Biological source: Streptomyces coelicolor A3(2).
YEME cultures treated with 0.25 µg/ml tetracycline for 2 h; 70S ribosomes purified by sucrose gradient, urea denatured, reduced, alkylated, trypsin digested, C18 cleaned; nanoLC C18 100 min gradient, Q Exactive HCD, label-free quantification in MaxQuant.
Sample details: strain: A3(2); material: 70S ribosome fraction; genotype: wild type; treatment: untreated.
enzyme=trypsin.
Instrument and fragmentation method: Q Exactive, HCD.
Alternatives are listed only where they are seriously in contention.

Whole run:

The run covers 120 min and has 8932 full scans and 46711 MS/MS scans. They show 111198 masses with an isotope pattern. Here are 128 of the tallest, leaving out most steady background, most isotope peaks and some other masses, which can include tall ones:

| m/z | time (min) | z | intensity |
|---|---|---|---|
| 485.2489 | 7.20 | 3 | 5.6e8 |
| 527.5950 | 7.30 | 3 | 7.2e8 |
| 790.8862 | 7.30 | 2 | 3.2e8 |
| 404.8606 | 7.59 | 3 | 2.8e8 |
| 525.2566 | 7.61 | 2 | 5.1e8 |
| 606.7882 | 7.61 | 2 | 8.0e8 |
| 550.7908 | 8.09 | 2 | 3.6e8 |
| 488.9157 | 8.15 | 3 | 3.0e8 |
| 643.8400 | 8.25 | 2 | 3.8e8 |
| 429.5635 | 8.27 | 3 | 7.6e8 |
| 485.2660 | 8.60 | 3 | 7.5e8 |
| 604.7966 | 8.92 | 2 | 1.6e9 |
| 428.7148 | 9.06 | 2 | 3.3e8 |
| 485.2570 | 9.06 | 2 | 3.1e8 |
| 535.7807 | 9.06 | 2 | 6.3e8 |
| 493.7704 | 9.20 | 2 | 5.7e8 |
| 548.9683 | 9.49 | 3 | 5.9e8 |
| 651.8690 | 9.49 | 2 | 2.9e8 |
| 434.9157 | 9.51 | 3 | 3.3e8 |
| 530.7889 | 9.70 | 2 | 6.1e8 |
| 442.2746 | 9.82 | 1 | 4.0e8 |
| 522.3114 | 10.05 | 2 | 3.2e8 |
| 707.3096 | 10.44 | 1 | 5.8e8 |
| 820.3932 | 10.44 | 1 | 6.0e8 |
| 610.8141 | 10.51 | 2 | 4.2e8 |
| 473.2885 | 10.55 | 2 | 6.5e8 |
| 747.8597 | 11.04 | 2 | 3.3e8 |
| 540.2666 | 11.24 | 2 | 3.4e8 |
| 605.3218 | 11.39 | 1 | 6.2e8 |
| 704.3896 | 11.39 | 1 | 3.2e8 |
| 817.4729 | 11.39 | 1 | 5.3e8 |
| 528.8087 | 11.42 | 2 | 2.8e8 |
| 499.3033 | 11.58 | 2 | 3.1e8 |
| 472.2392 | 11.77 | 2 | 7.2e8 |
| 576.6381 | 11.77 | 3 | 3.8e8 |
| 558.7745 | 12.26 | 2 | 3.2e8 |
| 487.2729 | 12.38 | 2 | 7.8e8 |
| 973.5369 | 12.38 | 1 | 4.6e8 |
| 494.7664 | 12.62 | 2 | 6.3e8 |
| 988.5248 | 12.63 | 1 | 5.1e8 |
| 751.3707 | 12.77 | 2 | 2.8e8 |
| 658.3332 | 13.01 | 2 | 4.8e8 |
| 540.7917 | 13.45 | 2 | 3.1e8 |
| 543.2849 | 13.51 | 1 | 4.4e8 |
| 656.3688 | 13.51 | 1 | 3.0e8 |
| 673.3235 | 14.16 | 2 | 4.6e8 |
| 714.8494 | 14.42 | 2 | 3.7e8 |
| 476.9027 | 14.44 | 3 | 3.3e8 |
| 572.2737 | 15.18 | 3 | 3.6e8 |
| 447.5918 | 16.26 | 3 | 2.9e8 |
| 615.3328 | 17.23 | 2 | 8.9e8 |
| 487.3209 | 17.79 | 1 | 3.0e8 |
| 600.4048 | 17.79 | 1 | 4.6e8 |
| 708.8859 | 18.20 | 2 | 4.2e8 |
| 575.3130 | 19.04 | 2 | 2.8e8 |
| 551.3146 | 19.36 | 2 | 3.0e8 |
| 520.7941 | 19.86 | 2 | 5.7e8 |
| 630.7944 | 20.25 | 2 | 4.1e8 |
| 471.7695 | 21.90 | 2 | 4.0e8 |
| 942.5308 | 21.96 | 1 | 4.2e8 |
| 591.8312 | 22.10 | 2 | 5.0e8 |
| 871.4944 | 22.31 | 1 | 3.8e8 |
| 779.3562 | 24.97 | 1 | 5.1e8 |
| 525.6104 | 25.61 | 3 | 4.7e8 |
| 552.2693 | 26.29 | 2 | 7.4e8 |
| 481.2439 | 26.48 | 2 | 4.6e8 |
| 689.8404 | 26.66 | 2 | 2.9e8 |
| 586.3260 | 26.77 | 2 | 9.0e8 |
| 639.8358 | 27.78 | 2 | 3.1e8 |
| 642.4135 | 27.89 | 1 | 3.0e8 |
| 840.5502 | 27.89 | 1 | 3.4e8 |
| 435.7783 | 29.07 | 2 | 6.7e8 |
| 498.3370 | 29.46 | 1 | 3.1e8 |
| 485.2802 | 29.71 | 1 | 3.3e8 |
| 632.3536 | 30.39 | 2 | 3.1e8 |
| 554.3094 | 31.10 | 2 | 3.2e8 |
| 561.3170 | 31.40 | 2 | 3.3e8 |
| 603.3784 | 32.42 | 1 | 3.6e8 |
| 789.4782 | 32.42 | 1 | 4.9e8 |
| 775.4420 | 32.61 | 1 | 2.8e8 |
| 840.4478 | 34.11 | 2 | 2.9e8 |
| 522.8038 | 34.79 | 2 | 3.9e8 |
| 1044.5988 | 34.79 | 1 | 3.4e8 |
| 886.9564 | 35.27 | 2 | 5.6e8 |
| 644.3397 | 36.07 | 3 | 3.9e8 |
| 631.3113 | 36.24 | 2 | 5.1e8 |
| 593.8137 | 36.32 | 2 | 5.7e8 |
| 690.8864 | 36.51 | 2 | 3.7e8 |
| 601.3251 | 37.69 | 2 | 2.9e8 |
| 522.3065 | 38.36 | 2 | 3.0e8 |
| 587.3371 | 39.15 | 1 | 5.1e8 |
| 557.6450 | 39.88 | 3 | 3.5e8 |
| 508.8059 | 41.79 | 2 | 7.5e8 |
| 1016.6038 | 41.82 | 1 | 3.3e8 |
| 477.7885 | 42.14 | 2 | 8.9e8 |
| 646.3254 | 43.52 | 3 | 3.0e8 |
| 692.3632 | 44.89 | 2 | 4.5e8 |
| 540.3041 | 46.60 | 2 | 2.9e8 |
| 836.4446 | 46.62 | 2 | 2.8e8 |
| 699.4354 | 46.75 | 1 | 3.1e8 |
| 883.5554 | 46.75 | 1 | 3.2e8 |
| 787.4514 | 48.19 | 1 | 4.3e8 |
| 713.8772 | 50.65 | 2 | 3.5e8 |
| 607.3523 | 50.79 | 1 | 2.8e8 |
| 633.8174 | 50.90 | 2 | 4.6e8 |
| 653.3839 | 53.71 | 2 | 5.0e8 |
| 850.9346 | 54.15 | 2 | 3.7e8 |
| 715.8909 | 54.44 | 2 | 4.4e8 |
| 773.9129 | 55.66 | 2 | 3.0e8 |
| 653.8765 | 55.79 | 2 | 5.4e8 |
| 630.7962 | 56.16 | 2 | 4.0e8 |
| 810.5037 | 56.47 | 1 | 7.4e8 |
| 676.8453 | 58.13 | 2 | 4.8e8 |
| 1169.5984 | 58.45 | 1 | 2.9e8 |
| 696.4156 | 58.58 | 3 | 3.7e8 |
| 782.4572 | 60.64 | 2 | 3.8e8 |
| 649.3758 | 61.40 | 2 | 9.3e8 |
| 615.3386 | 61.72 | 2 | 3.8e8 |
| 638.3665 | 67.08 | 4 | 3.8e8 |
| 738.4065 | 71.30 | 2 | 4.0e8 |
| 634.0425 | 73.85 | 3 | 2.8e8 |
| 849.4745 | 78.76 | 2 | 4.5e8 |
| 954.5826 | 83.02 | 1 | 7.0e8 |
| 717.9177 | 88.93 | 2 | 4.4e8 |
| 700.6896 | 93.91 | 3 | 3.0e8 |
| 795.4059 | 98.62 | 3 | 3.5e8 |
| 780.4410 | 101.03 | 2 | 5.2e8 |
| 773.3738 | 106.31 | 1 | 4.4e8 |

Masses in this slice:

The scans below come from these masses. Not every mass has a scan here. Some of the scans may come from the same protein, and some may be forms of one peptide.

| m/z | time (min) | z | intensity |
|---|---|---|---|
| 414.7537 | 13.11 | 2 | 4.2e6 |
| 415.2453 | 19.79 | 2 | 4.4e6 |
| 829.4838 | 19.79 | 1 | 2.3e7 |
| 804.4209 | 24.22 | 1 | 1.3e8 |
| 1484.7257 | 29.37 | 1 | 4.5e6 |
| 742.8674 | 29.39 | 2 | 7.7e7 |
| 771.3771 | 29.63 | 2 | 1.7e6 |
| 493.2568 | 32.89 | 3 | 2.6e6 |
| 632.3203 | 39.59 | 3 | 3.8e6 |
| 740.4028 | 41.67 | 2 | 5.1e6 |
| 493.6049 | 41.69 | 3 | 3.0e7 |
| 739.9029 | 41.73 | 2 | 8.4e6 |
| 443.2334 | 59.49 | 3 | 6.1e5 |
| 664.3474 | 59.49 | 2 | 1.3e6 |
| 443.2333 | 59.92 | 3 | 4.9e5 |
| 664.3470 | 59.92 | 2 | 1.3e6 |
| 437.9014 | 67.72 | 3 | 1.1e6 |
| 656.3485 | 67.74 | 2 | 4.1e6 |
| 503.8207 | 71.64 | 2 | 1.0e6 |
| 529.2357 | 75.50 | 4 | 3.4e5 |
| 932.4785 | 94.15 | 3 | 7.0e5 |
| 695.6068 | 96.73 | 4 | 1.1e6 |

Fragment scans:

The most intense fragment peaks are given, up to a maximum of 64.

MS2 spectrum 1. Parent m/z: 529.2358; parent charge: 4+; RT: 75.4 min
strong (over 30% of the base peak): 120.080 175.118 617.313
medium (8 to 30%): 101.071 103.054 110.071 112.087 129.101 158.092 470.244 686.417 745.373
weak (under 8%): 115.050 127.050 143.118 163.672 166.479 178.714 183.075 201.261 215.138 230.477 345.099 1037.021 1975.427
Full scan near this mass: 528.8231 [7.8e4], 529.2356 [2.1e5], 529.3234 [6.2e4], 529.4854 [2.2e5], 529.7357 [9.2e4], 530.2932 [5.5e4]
Peptide: no reliable match

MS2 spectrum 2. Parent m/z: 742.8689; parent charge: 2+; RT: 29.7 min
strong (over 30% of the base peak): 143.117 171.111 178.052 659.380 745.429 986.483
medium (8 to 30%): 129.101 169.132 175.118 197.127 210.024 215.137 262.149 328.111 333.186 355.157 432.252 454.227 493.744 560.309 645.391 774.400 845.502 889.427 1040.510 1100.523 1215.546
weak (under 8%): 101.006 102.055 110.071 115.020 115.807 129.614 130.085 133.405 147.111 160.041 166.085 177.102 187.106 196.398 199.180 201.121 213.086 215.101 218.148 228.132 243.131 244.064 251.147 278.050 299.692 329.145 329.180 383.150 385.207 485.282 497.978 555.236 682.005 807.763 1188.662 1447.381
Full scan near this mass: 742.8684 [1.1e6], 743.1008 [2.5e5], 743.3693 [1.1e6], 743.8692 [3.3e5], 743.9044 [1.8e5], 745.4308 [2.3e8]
Peptide: GIVDNPDDVQVASR - 0.99
Fragment assignments: 175.12 y1, 262.15 y2, 333.19 y3, 432.25 y4, 560.31 y5, 659.38 y6, 774.40 y7, 889.43 y8, 986.48 y9, 493.74 y9^2+, 1100.52 y10, 1215.55 y11, 171.11 b2, 385.21 b4, 143.12 a2, 187.11 int VD-CO, 213.09 int PD, 215.10 int VD, 228.13 int VQ, 328.11 int PDD, 329.15 int VDN, 555.24 int PDDVQ

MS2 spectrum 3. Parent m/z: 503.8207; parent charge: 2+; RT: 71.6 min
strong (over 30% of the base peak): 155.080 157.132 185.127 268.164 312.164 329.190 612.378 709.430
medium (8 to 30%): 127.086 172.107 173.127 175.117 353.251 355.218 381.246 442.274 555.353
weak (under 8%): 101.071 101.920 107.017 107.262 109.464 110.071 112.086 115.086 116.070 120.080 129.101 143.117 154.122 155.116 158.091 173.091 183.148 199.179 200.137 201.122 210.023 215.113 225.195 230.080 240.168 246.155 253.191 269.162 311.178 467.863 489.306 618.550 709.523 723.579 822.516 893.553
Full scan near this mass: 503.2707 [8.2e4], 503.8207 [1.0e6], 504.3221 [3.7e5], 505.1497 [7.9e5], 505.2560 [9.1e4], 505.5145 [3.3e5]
Peptide: IALPGLLPGR - 0.99
Fragment assignments: 175.12 y1, 329.19 y3, 442.27 y4, 555.35 y5, 612.38 y6, 709.43 y7, 355.22 y7^2+, 822.52 y8, 893.55 y9, 185.13 b2, 158.09 y1-NH3, 215.11 y2-NH3, 311.18 y3-H2O, 312.16 y3-NH3, 157.13 a2, 127.09 int PG-CO, 155.08 int PG, 268.16 int LPG, 381.25 int LPGL, 112.09 imm R-NH3

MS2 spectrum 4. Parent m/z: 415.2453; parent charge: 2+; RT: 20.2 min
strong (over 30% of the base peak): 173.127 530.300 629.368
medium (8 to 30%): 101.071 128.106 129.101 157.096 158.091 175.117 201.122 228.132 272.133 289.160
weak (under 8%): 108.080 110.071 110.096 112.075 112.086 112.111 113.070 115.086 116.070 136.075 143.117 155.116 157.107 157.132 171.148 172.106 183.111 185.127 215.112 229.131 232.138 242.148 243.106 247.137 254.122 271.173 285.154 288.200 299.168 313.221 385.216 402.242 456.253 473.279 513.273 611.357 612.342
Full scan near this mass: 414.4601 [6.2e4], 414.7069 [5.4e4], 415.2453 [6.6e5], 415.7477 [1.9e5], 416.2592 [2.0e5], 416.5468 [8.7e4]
Peptide: TVVGAIGGR - 0.99
Fragment assignments: 175.12 y1, 232.14 y2, 289.16 y3, 402.24 y4, 473.28 y5, 530.30 y6, 629.37 y7, 201.12 b2, 157.11 y1-H2O, 158.09 y1-NH3, 215.11 y2-NH3, 272.13 y3-NH3, 385.22 y4-NH3, 456.25 y5-NH3, 513.27 y6-NH3, 612.34 y7-NH3, 183.11 b2-H2O, 173.13 a2, 129.10 int VG-CO, 157.10 int VG, 157.13 int AI-CO, 185.13 int AI, 228.13 int VGA, 242.15 int GAI, 299.17 int GAIG, 112.09 imm R-NH3

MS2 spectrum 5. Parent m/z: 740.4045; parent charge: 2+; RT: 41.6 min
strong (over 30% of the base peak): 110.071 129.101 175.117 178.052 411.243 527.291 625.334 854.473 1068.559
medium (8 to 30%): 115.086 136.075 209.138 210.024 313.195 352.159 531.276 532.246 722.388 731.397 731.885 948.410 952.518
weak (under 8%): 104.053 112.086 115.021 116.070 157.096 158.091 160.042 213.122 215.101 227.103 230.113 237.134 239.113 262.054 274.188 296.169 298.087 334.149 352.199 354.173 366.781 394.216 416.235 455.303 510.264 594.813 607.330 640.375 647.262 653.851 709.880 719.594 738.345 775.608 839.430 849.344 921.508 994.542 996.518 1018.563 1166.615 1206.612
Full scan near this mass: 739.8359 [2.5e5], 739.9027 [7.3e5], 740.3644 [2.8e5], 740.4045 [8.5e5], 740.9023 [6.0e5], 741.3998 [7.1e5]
Peptide: GVRVDLVDVDHVR picked at isotope +1 - 0.99
Fragment assignments: 175.12 y1, 274.19 y2, 411.24 y3, 625.33 y5, 839.43 y7, 952.52 y8, 1166.62 y10, 157.10 b2, 313.20 b3, 527.29 b5, 640.38 b6, 854.47 b8, 1068.56 b10, 158.09 y1-NH3, 394.22 y3-NH3, 607.33 y5-H2O, 296.17 b3-NH3, 510.26 b5-NH3, 129.10 a2, 731.40 parent-NH3^2+, 209.14 int HV-CO, 215.10 int VD, 237.13 int HV, 352.16 int VDH, 110.07 imm H, 112.09 imm R-NH3

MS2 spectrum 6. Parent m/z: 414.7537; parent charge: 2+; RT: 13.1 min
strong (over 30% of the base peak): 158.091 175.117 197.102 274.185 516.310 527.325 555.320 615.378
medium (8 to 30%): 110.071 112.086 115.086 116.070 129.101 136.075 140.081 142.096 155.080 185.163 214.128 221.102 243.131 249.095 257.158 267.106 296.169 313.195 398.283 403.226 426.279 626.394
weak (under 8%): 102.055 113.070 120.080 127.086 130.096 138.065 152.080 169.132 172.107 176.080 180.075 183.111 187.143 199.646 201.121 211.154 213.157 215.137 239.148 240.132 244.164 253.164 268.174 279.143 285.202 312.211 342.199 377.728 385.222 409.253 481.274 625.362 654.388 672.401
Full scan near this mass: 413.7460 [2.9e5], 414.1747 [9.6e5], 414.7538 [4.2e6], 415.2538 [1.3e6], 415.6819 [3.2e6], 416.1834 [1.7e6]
Peptide: GRVLEVR - 0.99
Fragment assignments: 175.12 y1, 274.19 y2, 403.23 y3, 516.31 y4, 615.38 y5, 214.13 b2, 313.20 b3, 426.28 b4, 555.32 b5, 654.39 b6, 158.09 y1-NH3, 257.16 y2-NH3, 377.73 y6-NH3^2+, 197.10 b2-NH3, 296.17 b3-NH3, 409.25 b4-NH3, 285.20 a3, 398.28 a4, 527.33 a5, 626.39 a6, 185.16 int VL-CO, 213.16 int VL, 215.14 int LE-CO, 243.13 int LE, 342.20 int VLE, 102.06 imm E, 112.09 imm R-NH3

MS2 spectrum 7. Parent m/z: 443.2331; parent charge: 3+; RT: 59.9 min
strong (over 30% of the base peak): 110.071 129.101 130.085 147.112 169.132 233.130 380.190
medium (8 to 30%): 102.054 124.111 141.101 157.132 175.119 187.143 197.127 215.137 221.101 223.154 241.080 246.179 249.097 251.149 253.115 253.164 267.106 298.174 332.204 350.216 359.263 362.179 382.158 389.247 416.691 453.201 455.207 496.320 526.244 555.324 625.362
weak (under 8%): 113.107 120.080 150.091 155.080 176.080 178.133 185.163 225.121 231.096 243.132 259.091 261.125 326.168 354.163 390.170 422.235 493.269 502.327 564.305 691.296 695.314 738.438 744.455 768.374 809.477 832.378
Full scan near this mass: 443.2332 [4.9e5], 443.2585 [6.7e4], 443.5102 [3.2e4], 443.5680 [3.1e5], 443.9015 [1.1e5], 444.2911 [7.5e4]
Peptide: M(+15.99)LEEALEHLVK - 0.99
Fragment assignments: 147.11 y1, 246.18 y2, 359.26 y3, 496.32 y4, 625.36 y5, 809.48 y7, 261.13 b2, 390.17 b3, 129.10 y1-H2O, 130.09 y1-NH3, 197.13 b2-CH4SO, 326.17 b3-CH4SO, 455.21 b4-CH4SO, 526.24 b5-CH4SO, 768.37 b7-CH4SO, 233.13 a2, 350.22 int HLV, 362.18 int LEH-H2O, 380.19 int LEH, 102.05 imm E, 110.07 imm H

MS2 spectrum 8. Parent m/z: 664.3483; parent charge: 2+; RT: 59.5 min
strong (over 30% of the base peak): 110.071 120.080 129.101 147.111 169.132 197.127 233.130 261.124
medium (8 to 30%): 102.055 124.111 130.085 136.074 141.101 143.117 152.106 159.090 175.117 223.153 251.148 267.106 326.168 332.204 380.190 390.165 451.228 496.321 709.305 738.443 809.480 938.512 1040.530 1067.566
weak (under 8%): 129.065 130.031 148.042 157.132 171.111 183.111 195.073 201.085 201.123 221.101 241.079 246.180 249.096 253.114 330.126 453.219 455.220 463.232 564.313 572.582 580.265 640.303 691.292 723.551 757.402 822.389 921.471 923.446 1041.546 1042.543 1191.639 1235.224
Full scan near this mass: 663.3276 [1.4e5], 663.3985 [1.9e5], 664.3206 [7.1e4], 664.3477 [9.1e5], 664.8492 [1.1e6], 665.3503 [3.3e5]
Same neutral mass as scan 7, in a different charge state and at about the same time. The peaks in common include that scan's b2, b3, y1, y2, y4 and y7.
Peptide: M(+15.99)LEEALEHLVK - 0.99
Fragment assignments: 147.11 y1, 246.18 y2, 496.32 y4, 738.44 y6, 809.48 y7, 1067.57 y9, 261.12 b2, 390.17 b3, 129.10 y1-H2O, 130.09 y1-NH3, 197.13 b2-CH4SO, 326.17 b3-CH4SO, 233.13 a2, 330.13 int EEA, 380.19 int LEH, 451.23 int ALEH, 102.06 imm E, 110.07 imm H

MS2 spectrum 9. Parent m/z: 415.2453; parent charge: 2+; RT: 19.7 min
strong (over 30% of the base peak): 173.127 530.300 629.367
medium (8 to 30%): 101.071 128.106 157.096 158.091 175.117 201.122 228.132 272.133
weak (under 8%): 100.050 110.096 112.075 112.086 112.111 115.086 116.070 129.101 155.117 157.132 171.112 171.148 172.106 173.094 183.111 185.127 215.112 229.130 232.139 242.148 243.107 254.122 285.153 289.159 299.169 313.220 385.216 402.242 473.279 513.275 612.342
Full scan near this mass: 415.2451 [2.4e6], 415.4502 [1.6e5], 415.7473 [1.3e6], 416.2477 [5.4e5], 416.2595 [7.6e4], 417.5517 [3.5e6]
Same precursor as scan 4. Recurring here: that scan's b2, y1, y2, y3, y4, y5, y6 and y7.
Peptide: TVVGAIGGR - 0.99
Fragment assignments: 175.12 y1, 232.14 y2, 289.16 y3, 402.24 y4, 473.28 y5, 530.30 y6, 629.37 y7, 201.12 b2, 158.09 y1-NH3, 215.11 y2-NH3, 272.13 y3-NH3, 385.22 y4-NH3, 513.28 y6-NH3, 612.34 y7-NH3, 183.11 b2-H2O, 173.13 a2, 129.10 int VG-CO, 157.10 int VG, 157.13 int AI-CO, 171.11 int IG, 185.13 int AI, 228.13 int VGA, 242.15 int GAI, 299.17 int GAIG, 112.09 imm R-NH3

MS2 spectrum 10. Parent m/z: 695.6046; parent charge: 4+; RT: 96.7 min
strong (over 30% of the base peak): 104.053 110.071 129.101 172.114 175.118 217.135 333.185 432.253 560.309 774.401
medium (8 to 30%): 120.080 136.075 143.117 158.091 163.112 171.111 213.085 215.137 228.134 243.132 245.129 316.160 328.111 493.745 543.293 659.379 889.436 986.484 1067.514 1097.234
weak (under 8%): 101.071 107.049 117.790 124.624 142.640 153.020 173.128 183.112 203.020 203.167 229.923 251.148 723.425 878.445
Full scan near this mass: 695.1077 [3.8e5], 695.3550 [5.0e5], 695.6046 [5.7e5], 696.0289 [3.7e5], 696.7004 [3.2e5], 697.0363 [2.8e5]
Peptide: MLEEALEHLVKGIVDNPDDVQVASR picked at isotope +2 - 0.75; MLEEALEHLVKGIVDN(+0.98)PDDVQVASR picked at isotope +1 - 0.15
Either deamidation, or the instrument picked a heavier isotope.
Fragment assignments under the best match: 175.12 y1, 333.19 y3, 432.25 y4, 560.31 y5, 659.38 y6, 774.40 y7, 889.44 y8, 986.48 y9, 493.75 y9^2+, 245.13 b2, 158.09 y1-NH3, 316.16 y3-NH3, 543.29 y5-NH3, 217.14 a2, 143.12 int GI-CO, 171.11 int GI, 213.09 int PD, 215.14 int LE-CO, 228.13 int VQ, 243.13 int LE, 251.15 int HL, 328.11 int PDD, 101.07 imm Q, 104.05 imm M, 110.07 imm H

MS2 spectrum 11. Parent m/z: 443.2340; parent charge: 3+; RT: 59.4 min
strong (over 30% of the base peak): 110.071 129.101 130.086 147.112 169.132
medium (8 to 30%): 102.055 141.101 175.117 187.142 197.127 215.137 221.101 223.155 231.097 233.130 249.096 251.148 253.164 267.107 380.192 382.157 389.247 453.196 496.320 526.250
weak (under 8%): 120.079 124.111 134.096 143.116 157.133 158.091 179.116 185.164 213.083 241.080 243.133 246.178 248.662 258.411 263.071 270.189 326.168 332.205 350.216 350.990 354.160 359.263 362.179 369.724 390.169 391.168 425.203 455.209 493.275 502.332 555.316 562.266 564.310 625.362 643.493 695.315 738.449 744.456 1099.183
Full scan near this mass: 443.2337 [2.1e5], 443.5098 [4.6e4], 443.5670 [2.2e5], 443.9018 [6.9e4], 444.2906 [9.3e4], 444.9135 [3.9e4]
Same neutral mass as scan 8, at another charge and at about the same time. Recurring here: scan 8's b3, y1, y2, y4 and y6.
Peptide: M(+15.99)LEEALEHLVK - 0.99
Fragment assignments: 147.11 y1, 246.18 y2, 359.26 y3, 496.32 y4, 248.66 y4^2+, 625.36 y5, 738.45 y6, 369.72 y6^2+, 390.17 b3, 129.10 y1-H2O, 130.09 y1-NH3, 197.13 b2-CH4SO, 326.17 b3-CH4SO, 455.21 b4-CH4SO, 526.25 b5-CH4SO, 233.13 a2, 362.18 a3, 350.22 int HLV, 380.19 int LEH, 493.28 int LEHL, 102.06 imm E, 110.07 imm H

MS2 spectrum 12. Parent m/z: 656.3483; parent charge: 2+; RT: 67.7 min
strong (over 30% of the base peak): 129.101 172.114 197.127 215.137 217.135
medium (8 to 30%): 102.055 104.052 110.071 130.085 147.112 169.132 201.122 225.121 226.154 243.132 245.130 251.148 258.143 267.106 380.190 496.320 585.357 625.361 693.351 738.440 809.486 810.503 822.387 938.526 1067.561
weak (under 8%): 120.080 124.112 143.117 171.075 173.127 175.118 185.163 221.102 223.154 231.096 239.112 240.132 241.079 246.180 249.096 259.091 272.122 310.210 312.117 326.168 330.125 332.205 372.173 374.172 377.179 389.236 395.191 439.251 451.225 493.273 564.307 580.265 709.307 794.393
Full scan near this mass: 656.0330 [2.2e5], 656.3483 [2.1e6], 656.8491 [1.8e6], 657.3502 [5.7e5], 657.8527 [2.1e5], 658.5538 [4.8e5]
Against scan 7, this peptide measures about 16.00 Da lighter. The peaks in common include scan 7's y1, y2, y4, y5 and y7. Moved by the same mass: that scan's b2 to 245.13, b3 to 374.17.
Peptide: MLEEALEHLVK - 0.99
Fragment assignments: 147.11 y1, 246.18 y2, 496.32 y4, 625.36 y5, 738.44 y6, 809.49 y7, 938.53 y8, 1067.56 y9, 245.13 b2, 374.17 b3, 129.10 y1-H2O, 130.09 y1-NH3, 217.14 a2, 312.12 int EEA-H2O, 330.13 int EEA, 372.17 int LEE, 380.19 int LEH, 451.23 int ALEH, 493.27 int LEHL, 102.06 imm E, 104.05 imm M, 110.07 imm H

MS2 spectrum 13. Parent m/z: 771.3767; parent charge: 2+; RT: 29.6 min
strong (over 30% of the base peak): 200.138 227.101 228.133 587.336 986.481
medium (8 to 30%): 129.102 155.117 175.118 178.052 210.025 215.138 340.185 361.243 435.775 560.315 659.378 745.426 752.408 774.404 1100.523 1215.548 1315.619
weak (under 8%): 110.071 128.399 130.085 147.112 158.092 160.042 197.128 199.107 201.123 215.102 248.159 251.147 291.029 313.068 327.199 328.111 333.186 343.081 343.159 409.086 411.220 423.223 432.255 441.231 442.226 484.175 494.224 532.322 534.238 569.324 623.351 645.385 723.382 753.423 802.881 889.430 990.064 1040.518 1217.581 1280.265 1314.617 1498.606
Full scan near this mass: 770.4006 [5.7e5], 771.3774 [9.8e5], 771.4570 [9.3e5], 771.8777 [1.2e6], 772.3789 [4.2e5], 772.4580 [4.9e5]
Against scan 2, the neutral mass is about 57.02 Da heavier. Shared peaks include that scan's y4, y5, y6, y7, y8, y9, y10 and y11. Shifted by that mass: that scan's b2 to 228.13, b4 to 442.23.
Peptide: (+57.02)-GIVDNPDDVQVASR - 0.70; none of these - 0.30
Fragment assignments: 175.12 y1, 333.19 y3, 432.26 y4, 560.32 y5, 659.38 y6, 774.40 y7, 889.43 y8, 986.48 y9, 1100.52 y10, 1215.55 y11, 1314.62 y12, 228.13 b2, 327.20 b3, 442.23 b4, 158.09 y1-NH3, 200.14 a2, 215.10 int VD, 328.11 int PDD, 343.16 int DVQ

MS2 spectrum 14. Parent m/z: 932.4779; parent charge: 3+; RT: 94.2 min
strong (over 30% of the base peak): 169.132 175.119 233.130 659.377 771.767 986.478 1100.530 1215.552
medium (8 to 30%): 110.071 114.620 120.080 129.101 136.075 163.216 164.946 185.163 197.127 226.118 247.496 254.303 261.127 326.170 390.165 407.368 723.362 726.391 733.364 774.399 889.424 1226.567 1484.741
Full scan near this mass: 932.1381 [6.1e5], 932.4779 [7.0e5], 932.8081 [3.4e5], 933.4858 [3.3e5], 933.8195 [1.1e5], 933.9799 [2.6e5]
Peptide: M(+15.99)LEEALEHLVKGIVDNPDDVQVASR picked at isotope +2 - 0.90
Fragment assignments: 175.12 y1, 659.38 y6, 774.40 y7, 889.42 y8, 986.48 y9, 1100.53 y10, 1215.55 y11, 1484.74 y14, 261.13 b2, 390.17 b3, 197.13 b2-CH4SO, 326.17 b3-CH4SO, 233.13 a2, 110.07 imm H

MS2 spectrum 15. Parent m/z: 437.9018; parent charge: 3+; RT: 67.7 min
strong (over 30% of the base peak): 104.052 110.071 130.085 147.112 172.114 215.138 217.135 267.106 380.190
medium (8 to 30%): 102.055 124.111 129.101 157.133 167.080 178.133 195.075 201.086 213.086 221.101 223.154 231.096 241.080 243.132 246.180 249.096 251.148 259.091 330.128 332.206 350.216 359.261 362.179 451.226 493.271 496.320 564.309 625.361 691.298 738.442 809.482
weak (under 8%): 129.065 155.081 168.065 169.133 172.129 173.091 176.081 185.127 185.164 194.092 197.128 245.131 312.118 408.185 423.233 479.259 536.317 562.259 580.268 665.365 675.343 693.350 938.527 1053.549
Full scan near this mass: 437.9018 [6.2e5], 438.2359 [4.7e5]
Same neutral mass as scan 12, at another charge and at about the same time. Recurring here: that scan's b2, y1, y2, y4, y5, y6, y7 and y8.
Peptide: MLEEALEHLVK - 0.99
Fragment assignments: 147.11 y1, 246.18 y2, 359.26 y3, 496.32 y4, 625.36 y5, 738.44 y6, 809.48 y7, 938.53 y8, 245.13 b2, 129.10 y1-H2O, 130.09 y1-NH3, 217.14 a2, 312.12 int EEA-H2O, 330.13 int EEA, 350.22 int HLV, 362.18 int LEH-H2O, 380.19 int LEH, 451.23 int ALEH, 479.26 int EHLV, 493.27 int LEHL, 102.06 imm E, 104.05 imm M, 110.07 imm H

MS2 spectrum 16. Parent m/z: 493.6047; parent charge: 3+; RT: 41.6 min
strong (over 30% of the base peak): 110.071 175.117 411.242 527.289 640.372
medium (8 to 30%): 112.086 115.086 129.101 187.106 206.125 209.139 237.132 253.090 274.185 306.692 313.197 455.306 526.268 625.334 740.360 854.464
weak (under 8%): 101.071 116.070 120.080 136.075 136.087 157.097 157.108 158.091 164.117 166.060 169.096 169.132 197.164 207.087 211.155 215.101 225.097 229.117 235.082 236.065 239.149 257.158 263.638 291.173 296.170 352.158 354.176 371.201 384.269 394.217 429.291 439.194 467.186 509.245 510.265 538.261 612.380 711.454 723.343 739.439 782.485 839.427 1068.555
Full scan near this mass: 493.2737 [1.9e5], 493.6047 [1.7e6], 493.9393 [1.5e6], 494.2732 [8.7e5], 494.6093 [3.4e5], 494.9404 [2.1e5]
Peptide: GVRVDLVDVDHVR - 0.99
Fragment assignments: 175.12 y1, 274.19 y2, 411.24 y3, 206.13 y3^2+, 526.27 y4, 263.64 y4^2+, 625.33 y5, 740.36 y6, 839.43 y7, 157.10 b2, 313.20 b3, 527.29 b5, 640.37 b6, 739.44 b7, 854.46 b8, 1068.56 b10, 157.11 y1-H2O, 158.09 y1-NH3, 257.16 y2-NH3, 394.22 y3-NH3, 509.25 y4-NH3, 723.34 y6-NH3, 296.17 b3-NH3, 510.27 b5-NH3, 129.10 a2, 612.38 a6, 187.11 int VD-CO, 209.14 int HV-CO, 215.10 int VD, 225.10 int DH-CO, 229.12 int DL, 237.13 int HV, 253.09 int DH, 352.16 int VDH, 371.20 int RVD, 467.19 int DVDH, 110.07 imm H, 112.09 imm R-NH3

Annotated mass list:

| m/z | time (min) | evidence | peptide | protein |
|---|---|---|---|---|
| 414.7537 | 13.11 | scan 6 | GRVLEVR | khpA |
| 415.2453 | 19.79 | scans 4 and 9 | TVVGAIGGR | khpA |
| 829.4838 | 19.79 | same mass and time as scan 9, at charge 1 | TVVGAIGGR | khpA |
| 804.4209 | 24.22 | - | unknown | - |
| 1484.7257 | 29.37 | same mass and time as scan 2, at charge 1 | GIVDNPDDVQVASR | khpA |
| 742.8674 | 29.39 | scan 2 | GIVDNPDDVQVASR | khpA |
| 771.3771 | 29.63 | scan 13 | (+57.02)-GIVDNPDDVQVASR (uncertain) | khpA, if the peptide is right |
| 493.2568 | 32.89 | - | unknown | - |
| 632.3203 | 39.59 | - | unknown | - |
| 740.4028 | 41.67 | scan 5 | GVRVDLVDVDHVR picked at isotope +1 | khpA |
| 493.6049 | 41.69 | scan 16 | GVRVDLVDVDHVR | khpA |
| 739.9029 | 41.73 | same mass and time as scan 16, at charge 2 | GVRVDLVDVDHVR | khpA |
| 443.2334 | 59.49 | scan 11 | M(+15.99)LEEALEHLVK | khpA |
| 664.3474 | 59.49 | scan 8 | M(+15.99)LEEALEHLVK | khpA |
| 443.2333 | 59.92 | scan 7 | M(+15.99)LEEALEHLVK | khpA |
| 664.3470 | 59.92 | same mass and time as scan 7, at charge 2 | M(+15.99)LEEALEHLVK | khpA |
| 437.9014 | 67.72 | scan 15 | MLEEALEHLVK | khpA |
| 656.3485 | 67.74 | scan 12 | MLEEALEHLVK | khpA |
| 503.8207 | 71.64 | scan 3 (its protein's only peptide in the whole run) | IALPGLLPGR | pepN (rests on one peptide) |
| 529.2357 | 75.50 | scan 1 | unknown | - |
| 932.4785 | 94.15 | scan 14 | M(+15.99)LEEALEHLVKGIVDNPDDVQVASR picked at isotope +2 | khpA |
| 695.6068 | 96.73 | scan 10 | MLEEALEHLVKGIVDNPDDVQVASR picked at isotope +2 (uncertain) | khpA |

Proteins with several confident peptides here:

- Scans 2, 4, 5, 6, 7, 8, 9, 10, 11, 12, 14, 15 and 16: 6 peptides of RNA-binding protein KhpA (khpA, P0A4Q4). These scans cover residues 1-25, 30-36 and 58-79 of its 79 residues. Scan 13 may belong here too.